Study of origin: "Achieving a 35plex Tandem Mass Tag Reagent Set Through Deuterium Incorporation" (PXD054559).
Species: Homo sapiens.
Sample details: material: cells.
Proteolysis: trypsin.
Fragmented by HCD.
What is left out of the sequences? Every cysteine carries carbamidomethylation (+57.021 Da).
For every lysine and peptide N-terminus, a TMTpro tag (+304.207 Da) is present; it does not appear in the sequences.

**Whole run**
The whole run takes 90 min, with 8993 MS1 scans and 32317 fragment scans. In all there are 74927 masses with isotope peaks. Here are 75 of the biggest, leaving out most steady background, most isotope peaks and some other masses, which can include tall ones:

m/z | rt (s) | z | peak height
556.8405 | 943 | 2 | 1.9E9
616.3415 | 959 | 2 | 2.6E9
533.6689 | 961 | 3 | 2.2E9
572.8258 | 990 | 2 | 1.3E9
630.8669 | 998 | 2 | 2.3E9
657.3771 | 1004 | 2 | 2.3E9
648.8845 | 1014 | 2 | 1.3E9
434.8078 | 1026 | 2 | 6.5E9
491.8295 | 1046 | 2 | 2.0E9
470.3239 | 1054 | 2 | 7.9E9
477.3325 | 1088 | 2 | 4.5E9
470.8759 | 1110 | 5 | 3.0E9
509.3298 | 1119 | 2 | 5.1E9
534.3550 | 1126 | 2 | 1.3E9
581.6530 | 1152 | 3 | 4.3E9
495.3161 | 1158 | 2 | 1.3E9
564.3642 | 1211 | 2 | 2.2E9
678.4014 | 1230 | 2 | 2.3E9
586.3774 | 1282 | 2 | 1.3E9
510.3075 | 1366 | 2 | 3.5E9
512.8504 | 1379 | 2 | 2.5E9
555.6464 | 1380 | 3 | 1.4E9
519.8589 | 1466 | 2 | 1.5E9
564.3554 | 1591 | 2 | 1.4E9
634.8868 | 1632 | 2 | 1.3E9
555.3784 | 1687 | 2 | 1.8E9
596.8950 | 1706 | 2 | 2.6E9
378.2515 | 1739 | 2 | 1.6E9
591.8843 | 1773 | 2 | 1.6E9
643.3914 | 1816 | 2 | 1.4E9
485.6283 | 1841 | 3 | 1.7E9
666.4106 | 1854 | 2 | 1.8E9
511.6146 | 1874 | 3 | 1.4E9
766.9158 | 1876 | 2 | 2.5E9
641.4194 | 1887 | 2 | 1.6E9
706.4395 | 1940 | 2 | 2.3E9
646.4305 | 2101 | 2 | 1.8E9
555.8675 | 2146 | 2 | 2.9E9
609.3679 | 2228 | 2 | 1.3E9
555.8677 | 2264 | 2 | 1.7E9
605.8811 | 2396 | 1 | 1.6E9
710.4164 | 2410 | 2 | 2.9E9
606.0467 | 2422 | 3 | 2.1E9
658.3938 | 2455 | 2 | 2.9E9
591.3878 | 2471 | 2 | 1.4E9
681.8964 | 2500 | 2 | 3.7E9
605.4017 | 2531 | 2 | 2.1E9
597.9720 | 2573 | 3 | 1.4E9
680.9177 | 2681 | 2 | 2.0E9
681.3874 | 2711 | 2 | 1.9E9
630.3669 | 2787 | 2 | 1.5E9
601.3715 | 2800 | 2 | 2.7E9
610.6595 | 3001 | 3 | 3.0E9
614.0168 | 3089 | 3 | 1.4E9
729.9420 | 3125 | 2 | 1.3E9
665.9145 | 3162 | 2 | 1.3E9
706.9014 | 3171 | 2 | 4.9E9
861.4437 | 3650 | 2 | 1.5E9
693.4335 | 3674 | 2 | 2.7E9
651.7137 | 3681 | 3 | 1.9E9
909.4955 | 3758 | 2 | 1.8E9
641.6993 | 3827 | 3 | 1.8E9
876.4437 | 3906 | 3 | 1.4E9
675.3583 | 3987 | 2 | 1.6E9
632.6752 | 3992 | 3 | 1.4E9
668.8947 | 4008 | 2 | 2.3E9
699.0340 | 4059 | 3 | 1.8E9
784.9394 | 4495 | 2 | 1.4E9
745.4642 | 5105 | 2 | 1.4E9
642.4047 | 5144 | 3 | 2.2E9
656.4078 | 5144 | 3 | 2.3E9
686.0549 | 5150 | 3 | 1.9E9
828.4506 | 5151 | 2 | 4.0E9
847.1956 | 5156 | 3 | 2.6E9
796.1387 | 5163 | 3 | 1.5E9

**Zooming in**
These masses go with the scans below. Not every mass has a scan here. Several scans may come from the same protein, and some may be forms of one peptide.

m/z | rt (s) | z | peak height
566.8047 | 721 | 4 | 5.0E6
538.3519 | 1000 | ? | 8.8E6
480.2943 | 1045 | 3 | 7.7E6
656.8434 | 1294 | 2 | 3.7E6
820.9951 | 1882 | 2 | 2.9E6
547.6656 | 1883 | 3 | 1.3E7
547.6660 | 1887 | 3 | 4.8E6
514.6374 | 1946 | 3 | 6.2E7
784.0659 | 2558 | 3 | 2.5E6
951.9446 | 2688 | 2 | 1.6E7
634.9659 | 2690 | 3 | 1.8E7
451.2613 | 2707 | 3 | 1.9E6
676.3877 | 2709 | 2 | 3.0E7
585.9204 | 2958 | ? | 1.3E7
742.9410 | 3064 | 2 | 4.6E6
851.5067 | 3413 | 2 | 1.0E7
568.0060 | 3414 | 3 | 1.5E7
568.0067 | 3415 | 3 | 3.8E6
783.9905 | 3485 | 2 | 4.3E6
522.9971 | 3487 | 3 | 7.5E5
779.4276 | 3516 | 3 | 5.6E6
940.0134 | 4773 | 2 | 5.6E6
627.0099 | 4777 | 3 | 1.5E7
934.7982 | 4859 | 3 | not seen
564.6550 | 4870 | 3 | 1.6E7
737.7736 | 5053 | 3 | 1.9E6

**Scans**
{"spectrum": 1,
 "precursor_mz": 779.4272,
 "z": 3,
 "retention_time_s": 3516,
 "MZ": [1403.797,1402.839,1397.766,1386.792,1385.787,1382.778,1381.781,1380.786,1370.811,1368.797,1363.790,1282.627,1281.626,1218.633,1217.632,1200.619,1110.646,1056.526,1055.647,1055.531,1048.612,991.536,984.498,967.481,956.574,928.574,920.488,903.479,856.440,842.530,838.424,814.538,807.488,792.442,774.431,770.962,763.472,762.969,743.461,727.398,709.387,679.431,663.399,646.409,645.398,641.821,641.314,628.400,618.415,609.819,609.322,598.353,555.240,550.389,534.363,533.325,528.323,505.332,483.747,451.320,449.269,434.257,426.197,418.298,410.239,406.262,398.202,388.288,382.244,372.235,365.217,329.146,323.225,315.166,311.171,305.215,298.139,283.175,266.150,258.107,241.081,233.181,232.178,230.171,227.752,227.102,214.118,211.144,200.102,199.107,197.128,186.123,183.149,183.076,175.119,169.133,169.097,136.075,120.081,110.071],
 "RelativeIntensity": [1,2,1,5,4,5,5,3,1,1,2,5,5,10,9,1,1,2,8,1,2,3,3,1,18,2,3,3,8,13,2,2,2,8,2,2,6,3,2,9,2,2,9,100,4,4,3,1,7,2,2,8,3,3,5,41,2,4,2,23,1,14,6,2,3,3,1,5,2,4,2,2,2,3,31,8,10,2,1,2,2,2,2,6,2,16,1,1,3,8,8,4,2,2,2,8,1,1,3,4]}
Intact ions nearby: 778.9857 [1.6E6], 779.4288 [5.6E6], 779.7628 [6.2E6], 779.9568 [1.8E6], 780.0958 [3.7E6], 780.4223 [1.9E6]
Peptide call: EVIPVNVPEAQEEM[Oxidation]K
Match probability: 99%
From: Bifunctional glutamate/proline--tRNA ligase (EPRS1, P07814)
Annotated peaks: {"169.133": "int. PV-CO", "183.149": "int. IP-CO", "186.123": "int. VN-CO", "197.128": "int. PV", "199.107": "int. PE-CO", "200.102": "int. AQ", "211.144": "int. IP", "214.118": "int. VN", "227.102": "int. PE", "258.107": "int. QE", "298.139": "int. PEA", "305.215": "tag ion", "311.171": "int. PVN", "329.146": "int. EAQ", "406.262": "a1", "410.239": "int. PVNV", "426.197": "int. PEAQ", "434.257": "b1", "451.320": "y1", "483.747": "y5-H2O 2+", "505.332": "a2", "533.325": "b2", "555.240": "int. PEAQE", "598.353": "y2", "609.322": "y8-CH4SO 2+", "609.819": "y8-CH4SO 2+ isotope", "618.415": "a3", "628.400": "b3-H2O", "641.314": "y8 2+", "641.821": "y8 2+ isotope", "646.409": "b3", "663.399": "y3-CH4SO", "709.387": "y3-H2O", "727.398": "y3", "743.461": "b4", "792.442": "y4-CH4SO", "814.538": "a5", "838.424": "y4-H2O", "842.530": "b5", "856.440": "y4", "928.574": "a6", "956.574": "b6", "984.498": "y5", "991.536": "y6-CH4SO", "1055.531": "y6", "1055.647": "b7", "1056.526": "y6 isotope", "1217.632": "y8-CH4SO", "1218.633": "y8-CH4SO isotope", "1281.626": "y8", "1282.627": "y8 isotope"}

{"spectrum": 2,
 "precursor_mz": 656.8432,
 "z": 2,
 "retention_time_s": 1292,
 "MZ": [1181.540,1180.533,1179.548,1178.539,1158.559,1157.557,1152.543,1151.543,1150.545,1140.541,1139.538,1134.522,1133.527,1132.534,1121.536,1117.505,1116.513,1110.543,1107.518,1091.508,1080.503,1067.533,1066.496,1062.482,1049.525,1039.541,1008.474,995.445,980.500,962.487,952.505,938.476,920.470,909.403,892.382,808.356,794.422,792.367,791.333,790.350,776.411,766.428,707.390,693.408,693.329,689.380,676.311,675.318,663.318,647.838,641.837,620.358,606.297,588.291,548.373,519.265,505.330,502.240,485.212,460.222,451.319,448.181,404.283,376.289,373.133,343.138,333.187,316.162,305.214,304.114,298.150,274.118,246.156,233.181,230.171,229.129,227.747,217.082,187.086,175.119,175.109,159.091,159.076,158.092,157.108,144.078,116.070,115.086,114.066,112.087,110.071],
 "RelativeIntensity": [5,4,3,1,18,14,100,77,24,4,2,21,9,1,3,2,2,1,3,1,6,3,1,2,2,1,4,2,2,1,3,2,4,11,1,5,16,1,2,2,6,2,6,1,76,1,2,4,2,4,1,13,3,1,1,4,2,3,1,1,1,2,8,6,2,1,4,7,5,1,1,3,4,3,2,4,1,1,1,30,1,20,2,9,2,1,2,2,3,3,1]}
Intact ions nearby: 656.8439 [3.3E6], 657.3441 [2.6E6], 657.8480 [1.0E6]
Peptide call: VTDSSWSAR
Match probability: 99%
From: Galectin-3-binding protein (LGALS3BP, Q08380)
Annotated peaks: {"112.087": "imm(R-NH3)", "157.108": "y1-H2O", "158.092": "y1-NH3", "159.076": "int. SA", "159.091": "imm(W)", "175.119": "y1", "217.082": "int. TD", "229.129": "y2-NH3", "246.156": "y2", "274.118": "int. SW", "304.114": "int. TDS", "305.214": "tag ion", "316.162": "y3-NH3", "333.187": "y3", "376.289": "a1", "404.283": "b1", "448.181": "int. SSWS", "502.240": "y4-NH3", "505.330": "b2", "519.265": "y4", "588.291": "y5-H2O", "606.297": "y5", "620.358": "b3", "647.838": "prec-H2O 2+", "675.318": "y6-H2O", "676.311": "y6-NH3", "689.380": "b4-H2O", "693.329": "y6", "707.390": "b4", "766.428": "a5", "776.411": "b5-H2O", "790.350": "y7-H2O", "791.333": "y7-NH3", "794.422": "b5", "808.356": "y7", "892.382": "y8-NH3", "909.403": "y8", "952.505": "a6", "962.487": "b6-H2O", "980.500": "b6", "1039.541": "a7", "1049.525": "b7-H2O", "1067.533": "b7"}

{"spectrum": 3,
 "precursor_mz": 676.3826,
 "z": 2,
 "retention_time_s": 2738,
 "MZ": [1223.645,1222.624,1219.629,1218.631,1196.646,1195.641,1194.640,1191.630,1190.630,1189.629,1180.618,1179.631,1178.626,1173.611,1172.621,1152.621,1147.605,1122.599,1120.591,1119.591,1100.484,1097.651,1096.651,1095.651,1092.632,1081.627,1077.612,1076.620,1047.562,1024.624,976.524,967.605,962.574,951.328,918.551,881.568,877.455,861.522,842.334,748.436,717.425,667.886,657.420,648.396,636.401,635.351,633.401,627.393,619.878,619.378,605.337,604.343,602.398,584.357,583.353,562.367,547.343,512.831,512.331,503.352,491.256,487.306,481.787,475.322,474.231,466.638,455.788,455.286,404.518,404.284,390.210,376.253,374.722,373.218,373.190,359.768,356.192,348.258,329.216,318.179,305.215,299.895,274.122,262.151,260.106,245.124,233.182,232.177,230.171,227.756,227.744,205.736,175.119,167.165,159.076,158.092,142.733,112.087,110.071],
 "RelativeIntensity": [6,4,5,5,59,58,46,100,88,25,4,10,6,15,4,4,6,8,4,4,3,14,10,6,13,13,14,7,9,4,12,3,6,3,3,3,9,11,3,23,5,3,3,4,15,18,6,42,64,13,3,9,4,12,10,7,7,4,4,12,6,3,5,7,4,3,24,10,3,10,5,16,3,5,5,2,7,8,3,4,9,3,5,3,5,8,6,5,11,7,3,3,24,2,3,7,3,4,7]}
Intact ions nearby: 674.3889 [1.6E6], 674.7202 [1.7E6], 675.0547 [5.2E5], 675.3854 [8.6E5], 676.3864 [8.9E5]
Peptide call: AVCLLTGASR
Match probability: 90%
From: Sepiapterin reductase (SPR, P35270)
Annotated peaks: {"112.087": "imm(R-NH3)", "158.092": "y1-NH3", "175.119": "y1", "245.124": "y2-NH3", "262.151": "y2", "305.215": "tag ion", "348.258": "a1", "376.253": "b1", "390.210": "y4", "474.231": "y5-NH3", "475.322": "b2", "491.256": "y5", "604.343": "y6", "635.351": "b3", "717.425": "y7", "748.436": "b4", "861.522": "b5", "877.455": "y8", "962.574": "b6", "976.524": "y9"}

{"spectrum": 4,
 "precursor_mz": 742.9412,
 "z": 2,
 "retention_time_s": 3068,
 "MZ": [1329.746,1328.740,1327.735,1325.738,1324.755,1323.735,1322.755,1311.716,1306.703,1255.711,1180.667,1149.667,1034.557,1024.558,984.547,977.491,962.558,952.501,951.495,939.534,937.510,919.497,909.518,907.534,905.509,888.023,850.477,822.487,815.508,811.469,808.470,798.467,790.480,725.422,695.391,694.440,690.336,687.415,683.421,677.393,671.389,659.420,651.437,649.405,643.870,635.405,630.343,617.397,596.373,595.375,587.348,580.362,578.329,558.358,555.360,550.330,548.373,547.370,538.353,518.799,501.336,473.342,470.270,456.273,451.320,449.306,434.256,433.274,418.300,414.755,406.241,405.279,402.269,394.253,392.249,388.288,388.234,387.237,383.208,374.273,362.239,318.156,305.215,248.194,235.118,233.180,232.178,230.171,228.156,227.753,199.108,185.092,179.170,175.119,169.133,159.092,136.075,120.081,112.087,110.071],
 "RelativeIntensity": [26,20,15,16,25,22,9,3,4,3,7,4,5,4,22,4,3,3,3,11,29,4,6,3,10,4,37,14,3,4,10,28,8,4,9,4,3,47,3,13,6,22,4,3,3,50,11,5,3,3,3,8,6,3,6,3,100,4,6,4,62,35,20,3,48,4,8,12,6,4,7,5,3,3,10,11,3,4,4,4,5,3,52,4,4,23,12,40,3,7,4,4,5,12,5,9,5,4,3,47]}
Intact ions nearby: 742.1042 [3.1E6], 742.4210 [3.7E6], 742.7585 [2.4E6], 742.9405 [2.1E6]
Peptide call: PVWYSPK
Match probability: 99%
From: Bifunctional glutamate/proline--tRNA ligase (EPRS1, P07814)
Annotated peaks: {"136.075": "imm(Y)", "159.092": "imm(W)", "185.092": "int. SP", "305.215": "tag ion", "374.273": "a1", "402.269": "b1", "451.320": "y1", "473.342": "a2", "501.336": "b2", "548.373": "y2", "617.397": "y3-H2O", "635.405": "y3", "659.420": "a3", "687.415": "b3", "798.467": "y4", "822.487": "a4", "850.477": "b4", "909.518": "a5", "919.497": "b5-H2O", "937.510": "b5", "984.547": "y5", "1034.557": "b6"}

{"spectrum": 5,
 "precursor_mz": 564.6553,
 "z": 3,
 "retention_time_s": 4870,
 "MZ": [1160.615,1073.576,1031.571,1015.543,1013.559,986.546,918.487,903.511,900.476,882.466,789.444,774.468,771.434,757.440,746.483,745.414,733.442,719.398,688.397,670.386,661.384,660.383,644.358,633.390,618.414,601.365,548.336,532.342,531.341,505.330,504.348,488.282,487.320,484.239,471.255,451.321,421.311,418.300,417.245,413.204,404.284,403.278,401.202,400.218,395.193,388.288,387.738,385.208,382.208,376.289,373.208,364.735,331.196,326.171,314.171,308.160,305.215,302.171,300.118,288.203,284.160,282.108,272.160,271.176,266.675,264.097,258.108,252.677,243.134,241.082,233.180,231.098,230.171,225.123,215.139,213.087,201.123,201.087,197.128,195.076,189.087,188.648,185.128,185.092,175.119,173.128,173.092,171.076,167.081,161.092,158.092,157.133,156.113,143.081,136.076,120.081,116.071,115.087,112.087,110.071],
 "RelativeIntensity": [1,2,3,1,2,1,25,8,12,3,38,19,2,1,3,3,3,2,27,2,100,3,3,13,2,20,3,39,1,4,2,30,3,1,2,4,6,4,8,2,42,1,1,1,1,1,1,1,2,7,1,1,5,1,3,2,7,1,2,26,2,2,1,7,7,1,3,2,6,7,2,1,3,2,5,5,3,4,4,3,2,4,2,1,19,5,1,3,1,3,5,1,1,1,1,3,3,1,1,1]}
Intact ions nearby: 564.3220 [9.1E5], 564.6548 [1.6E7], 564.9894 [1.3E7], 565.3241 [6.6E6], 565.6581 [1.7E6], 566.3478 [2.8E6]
Peptide call: VQELETSLAELR
Match probability: 99%
From: Golgin subfamily A member 2 (GOLGA2, Q08379)
Annotated peaks: {"112.087": "imm(R-NH3)", "157.133": "int. LA-CO", "158.092": "y1-NH3", "161.092": "int. TS-CO", "171.076": "int. TS-H2O", "173.092": "int. AE-CO", "173.128": "int. SL-CO", "175.119": "y1", "185.128": "int. LA", "189.087": "int. TS", "201.087": "int. AE", "201.123": "int. SL", "213.087": "int. ET-H2O", "215.139": "int. EL-CO", "225.123": "int. EL-H2O", "231.098": "int. ET", "243.134": "int. EL", "258.108": "int. QE", "271.176": "y2-NH3", "272.160": "int. SLA", "284.160": "int. TSL-H2O", "288.203": "y2", "302.171": "int. TSL", "305.215": "tag ion", "314.171": "int. LAE", "373.208": "int. TSLA", "376.289": "a1", "400.218": "y3-NH3", "401.202": "int. SLAE", "404.284": "b1", "417.245": "y3", "471.255": "y4-NH3", "488.282": "y4", "504.348": "a2", "532.342": "b2", "601.365": "y5", "633.390": "a3", "644.358": "b3-NH3", "661.384": "b3", "670.386": "y6-H2O", "688.397": "y6", "757.440": "b4-NH3", "771.434": "y7-H2O", "774.468": "b4", "789.444": "y7", "900.476": "y8-H2O", "903.511": "b5", "918.487": "y8", "986.546": "b6-H2O", "1013.559": "y9-H2O", "1031.571": "y9", "1073.576": "b7-H2O", "1160.615": "y10"}

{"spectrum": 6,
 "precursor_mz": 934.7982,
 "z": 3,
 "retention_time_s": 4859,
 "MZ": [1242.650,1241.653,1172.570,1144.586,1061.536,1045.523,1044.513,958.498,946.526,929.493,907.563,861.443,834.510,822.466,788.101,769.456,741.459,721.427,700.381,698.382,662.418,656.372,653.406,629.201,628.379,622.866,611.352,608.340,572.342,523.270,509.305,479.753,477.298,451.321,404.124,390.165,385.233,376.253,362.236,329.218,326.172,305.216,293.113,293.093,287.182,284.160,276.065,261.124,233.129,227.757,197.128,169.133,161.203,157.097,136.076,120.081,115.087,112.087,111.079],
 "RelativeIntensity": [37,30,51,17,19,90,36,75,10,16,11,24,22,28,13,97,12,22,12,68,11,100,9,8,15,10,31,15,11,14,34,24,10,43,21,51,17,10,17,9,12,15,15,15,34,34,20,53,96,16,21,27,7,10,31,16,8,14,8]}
Peptide call: GFFICDQPYEPVSPYSCK
Match probability: 99%
From: Bifunctional glutamate/proline--tRNA ligase (EPRS1, P07814)
Annotated peaks: {"120.081": "imm(F)", "136.076": "imm(Y)", "169.133": "int. PV-CO", "197.128": "int. PV", "233.129": "int. PY-CO", "261.124": "int. PY", "276.065": "int. CD", "284.160": "int. PVS", "293.113": "int. YE", "305.216": "tag ion", "326.172": "int. EPV", "362.236": "b1", "390.165": "int. PYE", "404.124": "int. CDQ", "451.321": "y1", "479.753": "y5 2+", "509.305": "b2", "523.270": "y6 2+", "611.352": "y2", "628.379": "a3", "656.372": "b3", "698.382": "y3", "741.459": "a4", "769.456": "b4", "861.443": "y4", "929.493": "b5", "958.498": "y5", "1044.513": "b6", "1045.523": "y6", "1144.586": "y7", "1172.570": "b7", "1241.653": "y8", "1242.650": "y8 isotope"}

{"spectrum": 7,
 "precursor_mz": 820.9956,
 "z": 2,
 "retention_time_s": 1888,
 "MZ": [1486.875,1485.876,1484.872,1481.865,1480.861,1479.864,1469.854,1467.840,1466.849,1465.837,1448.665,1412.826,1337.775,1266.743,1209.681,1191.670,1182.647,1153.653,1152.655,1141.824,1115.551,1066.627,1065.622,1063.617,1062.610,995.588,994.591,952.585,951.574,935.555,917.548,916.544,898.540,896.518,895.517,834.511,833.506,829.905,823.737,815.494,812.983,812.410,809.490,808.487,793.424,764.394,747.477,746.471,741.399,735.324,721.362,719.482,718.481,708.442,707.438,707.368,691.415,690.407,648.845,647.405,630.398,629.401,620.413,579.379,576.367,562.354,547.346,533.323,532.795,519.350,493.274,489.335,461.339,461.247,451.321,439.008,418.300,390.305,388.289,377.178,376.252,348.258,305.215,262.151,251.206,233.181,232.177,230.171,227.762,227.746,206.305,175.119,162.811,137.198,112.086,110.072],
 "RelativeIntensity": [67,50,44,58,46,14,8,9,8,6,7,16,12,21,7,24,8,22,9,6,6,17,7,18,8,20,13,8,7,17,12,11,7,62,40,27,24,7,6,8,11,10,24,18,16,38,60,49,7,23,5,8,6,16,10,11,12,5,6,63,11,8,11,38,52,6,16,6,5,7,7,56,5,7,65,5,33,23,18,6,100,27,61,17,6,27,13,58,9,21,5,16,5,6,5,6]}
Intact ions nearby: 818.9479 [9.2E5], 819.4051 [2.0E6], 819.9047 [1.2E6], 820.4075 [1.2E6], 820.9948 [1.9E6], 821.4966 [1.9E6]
Peptide call: ALSAVSTQQK
Match probability: 99%
From: Golgin subfamily A member 2 (GOLGA2, Q08379)
Annotated peaks: {"305.215": "tag ion", "348.258": "a1", "376.252": "b1", "451.321": "y1", "461.339": "a2", "489.335": "b2", "562.354": "y2-NH3", "576.367": "b3", "579.379": "y2", "629.401": "b4-H2O", "647.405": "b4", "690.407": "y3-NH3", "707.438": "y3", "718.481": "a5", "746.471": "b5", "808.487": "y4", "815.494": "b6-H2O", "833.506": "b6", "895.517": "y5", "916.544": "b7-H2O", "917.548": "b7-H2O isotope", "994.591": "y6", "1062.610": "b8", "1065.622": "y7", "1152.655": "y8"}

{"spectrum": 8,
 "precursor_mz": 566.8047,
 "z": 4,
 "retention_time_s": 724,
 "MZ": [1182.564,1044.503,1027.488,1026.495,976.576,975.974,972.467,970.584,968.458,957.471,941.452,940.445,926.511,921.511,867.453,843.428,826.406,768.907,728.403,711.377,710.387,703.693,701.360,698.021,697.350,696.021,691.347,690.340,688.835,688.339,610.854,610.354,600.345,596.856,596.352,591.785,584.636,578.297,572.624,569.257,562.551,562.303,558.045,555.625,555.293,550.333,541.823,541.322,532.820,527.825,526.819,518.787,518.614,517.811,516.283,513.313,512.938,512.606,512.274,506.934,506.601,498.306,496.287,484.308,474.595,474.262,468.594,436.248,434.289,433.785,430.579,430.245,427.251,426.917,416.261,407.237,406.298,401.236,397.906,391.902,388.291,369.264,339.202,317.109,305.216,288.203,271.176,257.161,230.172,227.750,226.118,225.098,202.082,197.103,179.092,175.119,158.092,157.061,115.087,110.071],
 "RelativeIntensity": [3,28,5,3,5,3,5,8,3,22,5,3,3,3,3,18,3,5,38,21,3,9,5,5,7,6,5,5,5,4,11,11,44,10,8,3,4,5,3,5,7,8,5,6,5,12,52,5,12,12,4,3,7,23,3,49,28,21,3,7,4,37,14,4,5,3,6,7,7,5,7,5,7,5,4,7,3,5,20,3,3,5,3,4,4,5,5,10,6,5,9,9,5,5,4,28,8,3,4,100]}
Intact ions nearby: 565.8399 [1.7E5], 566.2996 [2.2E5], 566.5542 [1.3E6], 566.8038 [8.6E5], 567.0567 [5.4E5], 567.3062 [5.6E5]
Peptide call: KEESHSNDQSPQIR selected as M+1
Match probability: 99%
From: Echinoderm microtubule-associated protein-like 4 (EML4, Q9HC35)
Annotated peaks: {"110.071": "imm(H)", "158.092": "y1-NH3", "175.119": "y1", "197.103": "int. SH-CO", "202.082": "int. SN", "225.098": "int. SH", "226.118": "int. PQ", "257.161": "y4 2+", "271.176": "y2-NH3", "288.203": "y2", "305.216": "tag ion", "317.109": "int. SND", "339.202": "int. PQI", "369.264": "b1 2+", "407.237": "b5 3+", "416.261": "y3", "433.785": "b2 2+", "434.289": "b2 2+ isotope", "436.248": "b6 3+", "474.262": "b7 3+", "474.595": "b7 3+ isotope", "496.287": "y4-NH3", "498.306": "b3 2+", "512.606": "b8 3+", "512.938": "b8 3+ isotope", "513.313": "y4", "532.820": "b4-H2O 2+", "541.823": "b4 2+", "555.293": "b9 3+", "555.625": "b9 3+ isotope", "562.303": "prec-NH3 4+", "562.551": "prec-NH3 4+ isotope", "600.345": "y5", "610.354": "b5 2+", "610.854": "b5 2+ isotope", "710.387": "y6-H2O", "711.377": "y6-NH3", "728.403": "y6", "826.406": "y7-NH3", "843.428": "y7", "940.445": "y8-NH3", "941.452": "y8-NH3 isotope", "957.471": "y8", "1026.495": "y9-H2O", "1027.488": "y9-NH3", "1044.503": "y9"}

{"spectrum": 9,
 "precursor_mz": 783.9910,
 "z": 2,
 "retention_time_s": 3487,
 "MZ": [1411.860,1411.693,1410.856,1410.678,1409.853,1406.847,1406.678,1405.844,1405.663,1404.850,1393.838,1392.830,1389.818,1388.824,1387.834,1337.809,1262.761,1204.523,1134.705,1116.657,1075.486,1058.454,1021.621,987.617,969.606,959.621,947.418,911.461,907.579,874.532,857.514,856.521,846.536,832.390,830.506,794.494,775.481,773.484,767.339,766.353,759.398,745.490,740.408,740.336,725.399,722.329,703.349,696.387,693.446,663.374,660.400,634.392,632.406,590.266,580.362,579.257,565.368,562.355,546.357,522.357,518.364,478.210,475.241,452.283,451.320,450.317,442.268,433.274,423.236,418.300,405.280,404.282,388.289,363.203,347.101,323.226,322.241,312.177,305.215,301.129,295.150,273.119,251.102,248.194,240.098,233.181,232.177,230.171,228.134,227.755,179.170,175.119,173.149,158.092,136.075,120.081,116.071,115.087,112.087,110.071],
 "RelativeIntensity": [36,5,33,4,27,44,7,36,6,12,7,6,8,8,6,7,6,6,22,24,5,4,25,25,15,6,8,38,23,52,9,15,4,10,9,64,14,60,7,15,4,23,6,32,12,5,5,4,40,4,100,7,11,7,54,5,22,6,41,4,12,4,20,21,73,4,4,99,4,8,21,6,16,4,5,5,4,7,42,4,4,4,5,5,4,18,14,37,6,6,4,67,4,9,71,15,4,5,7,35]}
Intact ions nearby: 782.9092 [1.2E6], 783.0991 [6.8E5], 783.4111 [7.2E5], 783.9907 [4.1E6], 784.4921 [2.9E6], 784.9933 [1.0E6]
Peptide call: QLNITIEK
Match probability: 99%
From: Golgin subfamily A member 2 (GOLGA2, Q08379)
Annotated peaks: {"228.134": "int. LN", "305.215": "tag ion", "405.280": "a1", "433.274": "b1", "442.268": "int. LNIT", "451.320": "y1", "518.364": "a2", "546.357": "b2", "562.355": "y2-H2O", "580.362": "y2", "632.406": "a3", "660.400": "b3", "693.446": "y3", "745.490": "a4", "773.484": "b4", "775.481": "prec-NH3 2+", "794.494": "y4", "846.536": "a5", "856.521": "b5-H2O", "874.532": "b5", "907.579": "y5", "959.621": "a6", "969.606": "b6-H2O", "987.617": "b6", "1021.621": "y6", "1116.657": "b7", "1134.705": "y7"}

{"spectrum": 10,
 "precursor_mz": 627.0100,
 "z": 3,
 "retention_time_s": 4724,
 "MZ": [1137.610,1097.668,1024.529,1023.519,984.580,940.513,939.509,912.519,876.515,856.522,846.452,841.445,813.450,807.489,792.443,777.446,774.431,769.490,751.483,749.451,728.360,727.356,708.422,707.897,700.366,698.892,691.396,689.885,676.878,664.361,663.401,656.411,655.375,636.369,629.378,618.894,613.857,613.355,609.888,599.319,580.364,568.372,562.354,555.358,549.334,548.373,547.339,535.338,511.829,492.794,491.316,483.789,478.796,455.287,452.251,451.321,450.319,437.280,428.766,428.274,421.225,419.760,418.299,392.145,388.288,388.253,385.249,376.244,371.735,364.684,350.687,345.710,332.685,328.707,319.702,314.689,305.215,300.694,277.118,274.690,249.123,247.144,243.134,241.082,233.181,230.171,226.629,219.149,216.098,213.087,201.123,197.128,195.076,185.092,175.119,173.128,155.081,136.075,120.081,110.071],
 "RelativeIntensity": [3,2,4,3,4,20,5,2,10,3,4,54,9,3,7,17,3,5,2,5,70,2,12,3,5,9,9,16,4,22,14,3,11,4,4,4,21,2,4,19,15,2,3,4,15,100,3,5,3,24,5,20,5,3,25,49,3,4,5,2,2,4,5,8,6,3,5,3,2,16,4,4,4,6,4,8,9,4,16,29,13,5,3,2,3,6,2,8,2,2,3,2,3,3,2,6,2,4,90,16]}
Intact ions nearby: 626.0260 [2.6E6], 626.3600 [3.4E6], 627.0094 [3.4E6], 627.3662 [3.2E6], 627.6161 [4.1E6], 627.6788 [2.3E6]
Peptide call: M[Oxidation]FEIVFEDPK
Match probability: 99%
From: Bifunctional glutamate/proline--tRNA ligase (EPRS1, P07814)
Annotated peaks: {"120.081": "imm(F)", "185.092": "int. DP-CO", "213.087": "int. DP", "219.149": "int. VF-CO", "243.134": "int. EI", "247.144": "int. VF", "249.123": "int. FE-CO", "274.690": "y2 2+", "277.118": "int. FE", "305.215": "tag ion", "392.145": "int. FED", "451.321": "y1", "452.251": "b1", "548.373": "y2", "599.319": "b2", "663.401": "y3", "664.361": "b3-CH4SO", "700.366": "a3", "728.360": "b3", "774.431": "y4-H2O", "777.446": "b4-CH4SO", "792.443": "y4", "813.450": "a4", "841.445": "b4", "876.515": "b5-CH4SO", "912.519": "a5", "939.509": "y5", "940.513": "b5"}

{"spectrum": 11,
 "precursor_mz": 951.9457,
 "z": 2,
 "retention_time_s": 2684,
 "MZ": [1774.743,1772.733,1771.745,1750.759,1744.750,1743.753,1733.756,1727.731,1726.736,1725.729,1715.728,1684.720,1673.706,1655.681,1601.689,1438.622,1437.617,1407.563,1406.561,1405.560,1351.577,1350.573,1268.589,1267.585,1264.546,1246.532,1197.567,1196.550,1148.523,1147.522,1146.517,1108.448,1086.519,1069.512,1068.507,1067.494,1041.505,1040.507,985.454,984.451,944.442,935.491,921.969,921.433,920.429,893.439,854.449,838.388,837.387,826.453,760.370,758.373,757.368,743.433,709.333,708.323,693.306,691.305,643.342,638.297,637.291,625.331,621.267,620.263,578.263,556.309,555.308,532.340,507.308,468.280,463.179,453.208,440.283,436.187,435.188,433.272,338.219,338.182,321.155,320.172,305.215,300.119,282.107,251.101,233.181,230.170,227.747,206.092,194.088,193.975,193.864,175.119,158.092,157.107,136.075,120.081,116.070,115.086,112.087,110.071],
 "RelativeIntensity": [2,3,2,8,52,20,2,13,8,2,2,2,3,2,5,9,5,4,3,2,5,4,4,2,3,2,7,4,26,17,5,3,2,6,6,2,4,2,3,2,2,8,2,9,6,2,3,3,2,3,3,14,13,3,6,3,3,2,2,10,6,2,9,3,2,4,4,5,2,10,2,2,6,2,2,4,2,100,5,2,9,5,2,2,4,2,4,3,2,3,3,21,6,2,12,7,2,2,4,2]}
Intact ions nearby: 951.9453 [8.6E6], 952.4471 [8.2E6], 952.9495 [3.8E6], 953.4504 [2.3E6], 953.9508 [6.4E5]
Peptide call: YSSDYFQAPSDYR
Match probability: 99%
From: Galectin-3-binding protein (LGALS3BP, Q08380)
Annotated peaks: {"112.087": "imm(R-NH3)", "120.081": "imm(F)", "136.075": "imm(Y)", "157.107": "y1-H2O", "158.092": "y1-NH3", "175.119": "y1", "282.107": "int. PSD-H2O", "300.119": "int. PSD", "305.215": "tag ion", "320.172": "y2-H2O", "321.155": "y2-NH3", "338.182": "y2", "436.187": "y3-NH3", "440.283": "a1", "453.208": "y3", "463.179": "int. PSDY", "468.280": "b1", "555.308": "b2", "620.263": "y5-NH3", "637.291": "y5", "691.305": "y6-NH3", "708.323": "y6", "757.368": "b4", "920.429": "b5", "1067.494": "b6", "1146.517": "y9"}

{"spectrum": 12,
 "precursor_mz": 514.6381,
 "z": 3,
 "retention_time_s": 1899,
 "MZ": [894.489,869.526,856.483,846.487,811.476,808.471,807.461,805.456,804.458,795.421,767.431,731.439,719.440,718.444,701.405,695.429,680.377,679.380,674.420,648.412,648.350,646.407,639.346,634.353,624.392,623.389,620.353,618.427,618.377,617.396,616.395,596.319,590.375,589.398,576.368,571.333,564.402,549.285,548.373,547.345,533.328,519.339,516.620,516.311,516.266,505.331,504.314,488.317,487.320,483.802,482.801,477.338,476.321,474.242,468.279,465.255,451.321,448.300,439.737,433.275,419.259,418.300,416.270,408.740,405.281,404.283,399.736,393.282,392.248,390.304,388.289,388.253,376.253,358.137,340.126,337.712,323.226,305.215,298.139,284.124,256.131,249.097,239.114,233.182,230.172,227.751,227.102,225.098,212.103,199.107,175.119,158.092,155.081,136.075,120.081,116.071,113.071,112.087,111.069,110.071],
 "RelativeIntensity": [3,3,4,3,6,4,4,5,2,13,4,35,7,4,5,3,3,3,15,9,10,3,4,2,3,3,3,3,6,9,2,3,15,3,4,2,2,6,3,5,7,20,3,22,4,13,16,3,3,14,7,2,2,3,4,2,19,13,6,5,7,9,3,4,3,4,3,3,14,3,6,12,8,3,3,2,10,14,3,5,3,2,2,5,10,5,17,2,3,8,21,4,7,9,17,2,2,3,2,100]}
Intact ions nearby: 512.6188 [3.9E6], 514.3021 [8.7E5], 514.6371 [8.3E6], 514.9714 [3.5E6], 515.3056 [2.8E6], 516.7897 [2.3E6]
Peptide call: no reliable match

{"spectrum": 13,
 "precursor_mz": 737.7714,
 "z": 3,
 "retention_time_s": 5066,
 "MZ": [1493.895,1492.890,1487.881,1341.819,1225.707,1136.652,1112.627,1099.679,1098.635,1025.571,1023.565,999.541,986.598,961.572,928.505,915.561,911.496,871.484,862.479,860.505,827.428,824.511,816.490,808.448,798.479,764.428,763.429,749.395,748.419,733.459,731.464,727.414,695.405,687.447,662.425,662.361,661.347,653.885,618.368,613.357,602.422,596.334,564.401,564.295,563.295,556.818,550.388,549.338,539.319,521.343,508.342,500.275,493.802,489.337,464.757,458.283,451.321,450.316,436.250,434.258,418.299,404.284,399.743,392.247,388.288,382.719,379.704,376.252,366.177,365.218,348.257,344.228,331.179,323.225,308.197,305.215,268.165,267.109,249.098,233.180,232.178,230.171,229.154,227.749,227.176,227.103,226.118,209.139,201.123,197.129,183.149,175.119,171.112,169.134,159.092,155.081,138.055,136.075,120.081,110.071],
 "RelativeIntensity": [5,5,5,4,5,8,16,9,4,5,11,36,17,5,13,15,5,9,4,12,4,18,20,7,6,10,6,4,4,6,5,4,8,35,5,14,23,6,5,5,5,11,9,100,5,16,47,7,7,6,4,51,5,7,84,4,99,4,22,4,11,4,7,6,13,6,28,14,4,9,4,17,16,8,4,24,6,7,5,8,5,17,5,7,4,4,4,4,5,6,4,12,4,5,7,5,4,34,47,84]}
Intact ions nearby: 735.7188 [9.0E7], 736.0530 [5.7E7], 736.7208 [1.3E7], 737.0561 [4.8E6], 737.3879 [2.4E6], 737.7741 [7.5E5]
Peptide call: SGDPPLGALLAVEHVK
Match probability: 99%
From: Bifunctional glutamate/proline--tRNA ligase (EPRS1, P07814)
Annotated peaks: {"110.071": "imm(H)", "171.112": "int. LG", "227.176": "int. LL", "249.098": "int. EH-H2O", "267.109": "int. EH", "268.165": "int. PLG", "305.215": "tag ion", "308.197": "int. PPL", "344.228": "y3 2+", "365.218": "int. PPLG", "366.177": "int. VEH", "392.247": "b1", "399.743": "y4-H2O 2+", "451.321": "y1", "458.283": "y5 2+", "493.802": "y6 2+", "549.338": "int. PPLGAL", "550.388": "y2", "564.295": "b3", "661.347": "b4", "687.447": "y3", "798.479": "y4-H2O", "816.490": "y4", "824.511": "y13 2+", "871.484": "b6", "915.561": "y5", "928.505": "b7", "986.598": "y6", "999.541": "b8", "1099.679": "y7", "1112.627": "b9", "1225.707": "b10"}

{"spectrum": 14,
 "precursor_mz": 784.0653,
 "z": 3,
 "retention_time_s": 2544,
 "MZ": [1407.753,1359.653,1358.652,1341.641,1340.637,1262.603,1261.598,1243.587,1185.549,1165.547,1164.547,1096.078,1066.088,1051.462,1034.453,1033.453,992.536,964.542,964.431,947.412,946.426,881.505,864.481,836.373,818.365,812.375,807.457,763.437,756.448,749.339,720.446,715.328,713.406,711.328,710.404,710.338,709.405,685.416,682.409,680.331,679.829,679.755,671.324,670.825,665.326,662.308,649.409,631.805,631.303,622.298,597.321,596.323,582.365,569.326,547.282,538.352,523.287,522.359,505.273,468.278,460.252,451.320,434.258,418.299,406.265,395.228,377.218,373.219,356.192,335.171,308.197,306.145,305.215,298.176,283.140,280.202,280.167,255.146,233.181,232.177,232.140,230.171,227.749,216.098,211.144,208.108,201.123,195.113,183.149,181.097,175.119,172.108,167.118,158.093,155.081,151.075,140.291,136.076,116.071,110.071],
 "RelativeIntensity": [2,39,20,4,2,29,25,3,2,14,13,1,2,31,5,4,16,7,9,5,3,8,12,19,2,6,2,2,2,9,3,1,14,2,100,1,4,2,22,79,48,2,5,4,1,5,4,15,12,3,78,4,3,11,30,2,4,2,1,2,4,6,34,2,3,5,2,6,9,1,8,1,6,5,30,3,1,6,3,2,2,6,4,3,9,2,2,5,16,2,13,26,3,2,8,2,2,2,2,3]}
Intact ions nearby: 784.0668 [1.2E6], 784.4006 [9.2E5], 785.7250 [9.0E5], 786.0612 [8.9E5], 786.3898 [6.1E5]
Peptide call: EYIPGQPPLSQSSDSSPTR
Match probability: 99%
From: Bifunctional glutamate/proline--tRNA ligase (EPRS1, P07814)
Annotated peaks: {"136.076": "imm(Y)", "155.081": "int. PG", "158.093": "y1-NH3", "167.118": "int. PP-CO", "175.119": "y1", "183.149": "int. IP-CO", "195.113": "int. PP", "201.123": "int. LS", "211.144": "int. IP", "216.098": "int. SQ", "280.167": "int. PLS-H2O", "283.140": "int. PGQ", "298.176": "int. PLS", "305.215": "tag ion", "308.197": "int. PPL", "356.192": "y3-NH3", "373.219": "y3", "395.228": "int. PPLS", "406.265": "a1", "434.258": "b1", "460.252": "y4", "523.287": "int. PPLSQ", "547.282": "y5", "569.326": "a2", "597.321": "b2", "622.298": "y12-H2O 2+", "631.303": "y12 2+", "631.805": "y12 2+ isotope", "662.308": "y6", "670.825": "y13-H2O 2+", "671.324": "y13-H2O 2+ isotope", "679.829": "y13 2+", "682.409": "a3", "710.404": "b3", "749.339": "y7", "807.457": "b4", "812.375": "y16-NH3 2+", "818.365": "y8-H2O", "836.373": "y8", "864.481": "b5", "946.426": "y9-H2O", "947.412": "y9-NH3", "964.431": "y9", "964.542": "a6", "992.536": "b6", "1033.453": "y10-H2O", "1034.453": "y10-H2O isotope", "1051.462": "y10", "1164.547": "y11", "1165.547": "y11 isotope", "1243.587": "y12-H2O", "1261.598": "y12", "1262.603": "y12 isotope", "1340.637": "y13-H2O", "1358.652": "y13"}

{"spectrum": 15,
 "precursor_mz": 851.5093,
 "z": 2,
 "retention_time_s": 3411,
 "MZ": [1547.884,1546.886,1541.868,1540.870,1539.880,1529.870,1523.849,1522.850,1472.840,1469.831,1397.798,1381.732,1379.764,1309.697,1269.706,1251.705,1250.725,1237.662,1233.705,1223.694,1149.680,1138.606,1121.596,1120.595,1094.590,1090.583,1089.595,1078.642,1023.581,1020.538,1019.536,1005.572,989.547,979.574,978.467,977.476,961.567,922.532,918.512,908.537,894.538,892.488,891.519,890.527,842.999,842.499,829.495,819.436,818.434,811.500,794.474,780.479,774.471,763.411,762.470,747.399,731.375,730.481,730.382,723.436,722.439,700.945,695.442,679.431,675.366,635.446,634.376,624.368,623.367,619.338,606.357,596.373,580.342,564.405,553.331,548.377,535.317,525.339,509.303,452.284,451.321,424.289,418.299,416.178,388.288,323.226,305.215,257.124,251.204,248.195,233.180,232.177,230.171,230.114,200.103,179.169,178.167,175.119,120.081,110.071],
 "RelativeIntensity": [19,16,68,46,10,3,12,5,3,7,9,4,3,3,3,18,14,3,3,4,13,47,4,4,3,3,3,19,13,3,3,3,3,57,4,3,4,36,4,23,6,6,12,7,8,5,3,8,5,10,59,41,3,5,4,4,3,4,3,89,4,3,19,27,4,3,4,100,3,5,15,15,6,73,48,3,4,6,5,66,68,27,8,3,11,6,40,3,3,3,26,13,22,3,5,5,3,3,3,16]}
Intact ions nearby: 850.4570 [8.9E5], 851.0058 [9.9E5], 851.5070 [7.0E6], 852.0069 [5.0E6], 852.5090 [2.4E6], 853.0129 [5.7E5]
Peptide call: FTAVAQTDLK
Match probability: 99%
From: Glia-derived nexin (SERPINE2, P07093)
Annotated peaks: {"120.081": "imm(F)", "200.103": "int. AQ", "230.114": "int. QT", "305.215": "tag ion", "416.178": "int. AQTD", "424.289": "a1", "451.321": "y1", "452.284": "b1", "525.339": "a2", "535.317": "b2-H2O", "553.331": "b2", "564.405": "y2", "596.373": "a3", "606.357": "b3-H2O", "624.368": "b3", "679.431": "y3", "695.442": "a4", "723.436": "b4", "762.470": "y4-H2O", "780.479": "y4", "794.474": "b5", "842.499": "prec-H2O 2+", "842.999": "prec-NH3 2+", "890.527": "y5-H2O", "891.519": "y5-NH3", "894.538": "a6", "908.537": "y5", "922.532": "b6", "961.567": "y6-H2O", "979.574": "y6", "1005.572": "b7-H2O", "1023.581": "b7", "1078.642": "y7", "1120.595": "b8-H2O", "1121.596": "b8-H2O isotope", "1138.606": "b8", "1149.680": "y8", "1233.705": "y9-NH3", "1250.725": "y9"}

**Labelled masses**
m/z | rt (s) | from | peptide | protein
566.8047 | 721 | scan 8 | KEESHSNDQSPQIR selected as M+1 | EML4
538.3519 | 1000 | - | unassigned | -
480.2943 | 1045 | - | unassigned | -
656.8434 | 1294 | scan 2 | VTDSSWSAR | LGALS3BP
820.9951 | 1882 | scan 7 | ALSAVSTQQK | GOLGA2
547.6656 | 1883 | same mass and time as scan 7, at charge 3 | ALSAVSTQQK | GOLGA2
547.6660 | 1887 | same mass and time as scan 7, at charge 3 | ALSAVSTQQK | GOLGA2
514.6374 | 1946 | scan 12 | unassigned | -
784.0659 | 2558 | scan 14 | EYIPGQPPLSQSSDSSPTR | EPRS1
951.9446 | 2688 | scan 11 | YSSDYFQAPSDYR | LGALS3BP
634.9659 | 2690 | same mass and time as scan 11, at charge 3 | YSSDYFQAPSDYR | LGALS3BP
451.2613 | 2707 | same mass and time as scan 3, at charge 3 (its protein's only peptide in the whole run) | AVCLLTGASR | SPR (rests on one peptide)
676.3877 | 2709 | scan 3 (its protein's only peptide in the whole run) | AVCLLTGASR | SPR (rests on one peptide)
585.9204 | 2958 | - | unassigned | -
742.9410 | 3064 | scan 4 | PVWYSPK | EPRS1
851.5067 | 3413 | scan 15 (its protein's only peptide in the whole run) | FTAVAQTDLK | SERPINE2 (rests on one peptide)
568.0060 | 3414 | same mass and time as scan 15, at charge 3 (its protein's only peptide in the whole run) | FTAVAQTDLK | SERPINE2 (rests on one peptide)
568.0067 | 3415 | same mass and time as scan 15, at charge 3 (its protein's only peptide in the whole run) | FTAVAQTDLK | SERPINE2 (rests on one peptide)
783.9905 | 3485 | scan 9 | QLNITIEK | GOLGA2
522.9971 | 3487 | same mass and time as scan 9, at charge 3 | QLNITIEK | GOLGA2
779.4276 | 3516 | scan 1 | EVIPVNVPEAQEEM[Oxidation]K | EPRS1
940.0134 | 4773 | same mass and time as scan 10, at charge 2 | M[Oxidation]FEIVFEDPK | EPRS1
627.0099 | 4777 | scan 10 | M[Oxidation]FEIVFEDPK | EPRS1
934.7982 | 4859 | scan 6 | GFFICDQPYEPVSPYSCK | EPRS1
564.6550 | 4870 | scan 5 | VQELETSLAELR | GOLGA2
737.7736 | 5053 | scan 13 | SGDPPLGALLAVEHVK | EPRS1

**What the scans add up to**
- Scans 1, 4, 6, 10, 13 and 14: 6 peptides of Bifunctional glutamate/proline--tRNA ligase (EPRS1, P07814). These scans cover residues 10-25, 514-528, 543-549, 676-693, 871-889 and 1251-1260 of its 1512 residues.
- Scans 2 and 11: 2 peptides of Galectin-3-binding protein (LGALS3BP, Q08380). These scans cover residues 418-426 and 442-454 of its 585 residues.
- Scans 5, 7 and 9: 3 peptides of Golgin subfamily A member 2 (GOLGA2, Q08379). These scans cover residues 179-186, 271-280 and 432-443 of its 1002 residues.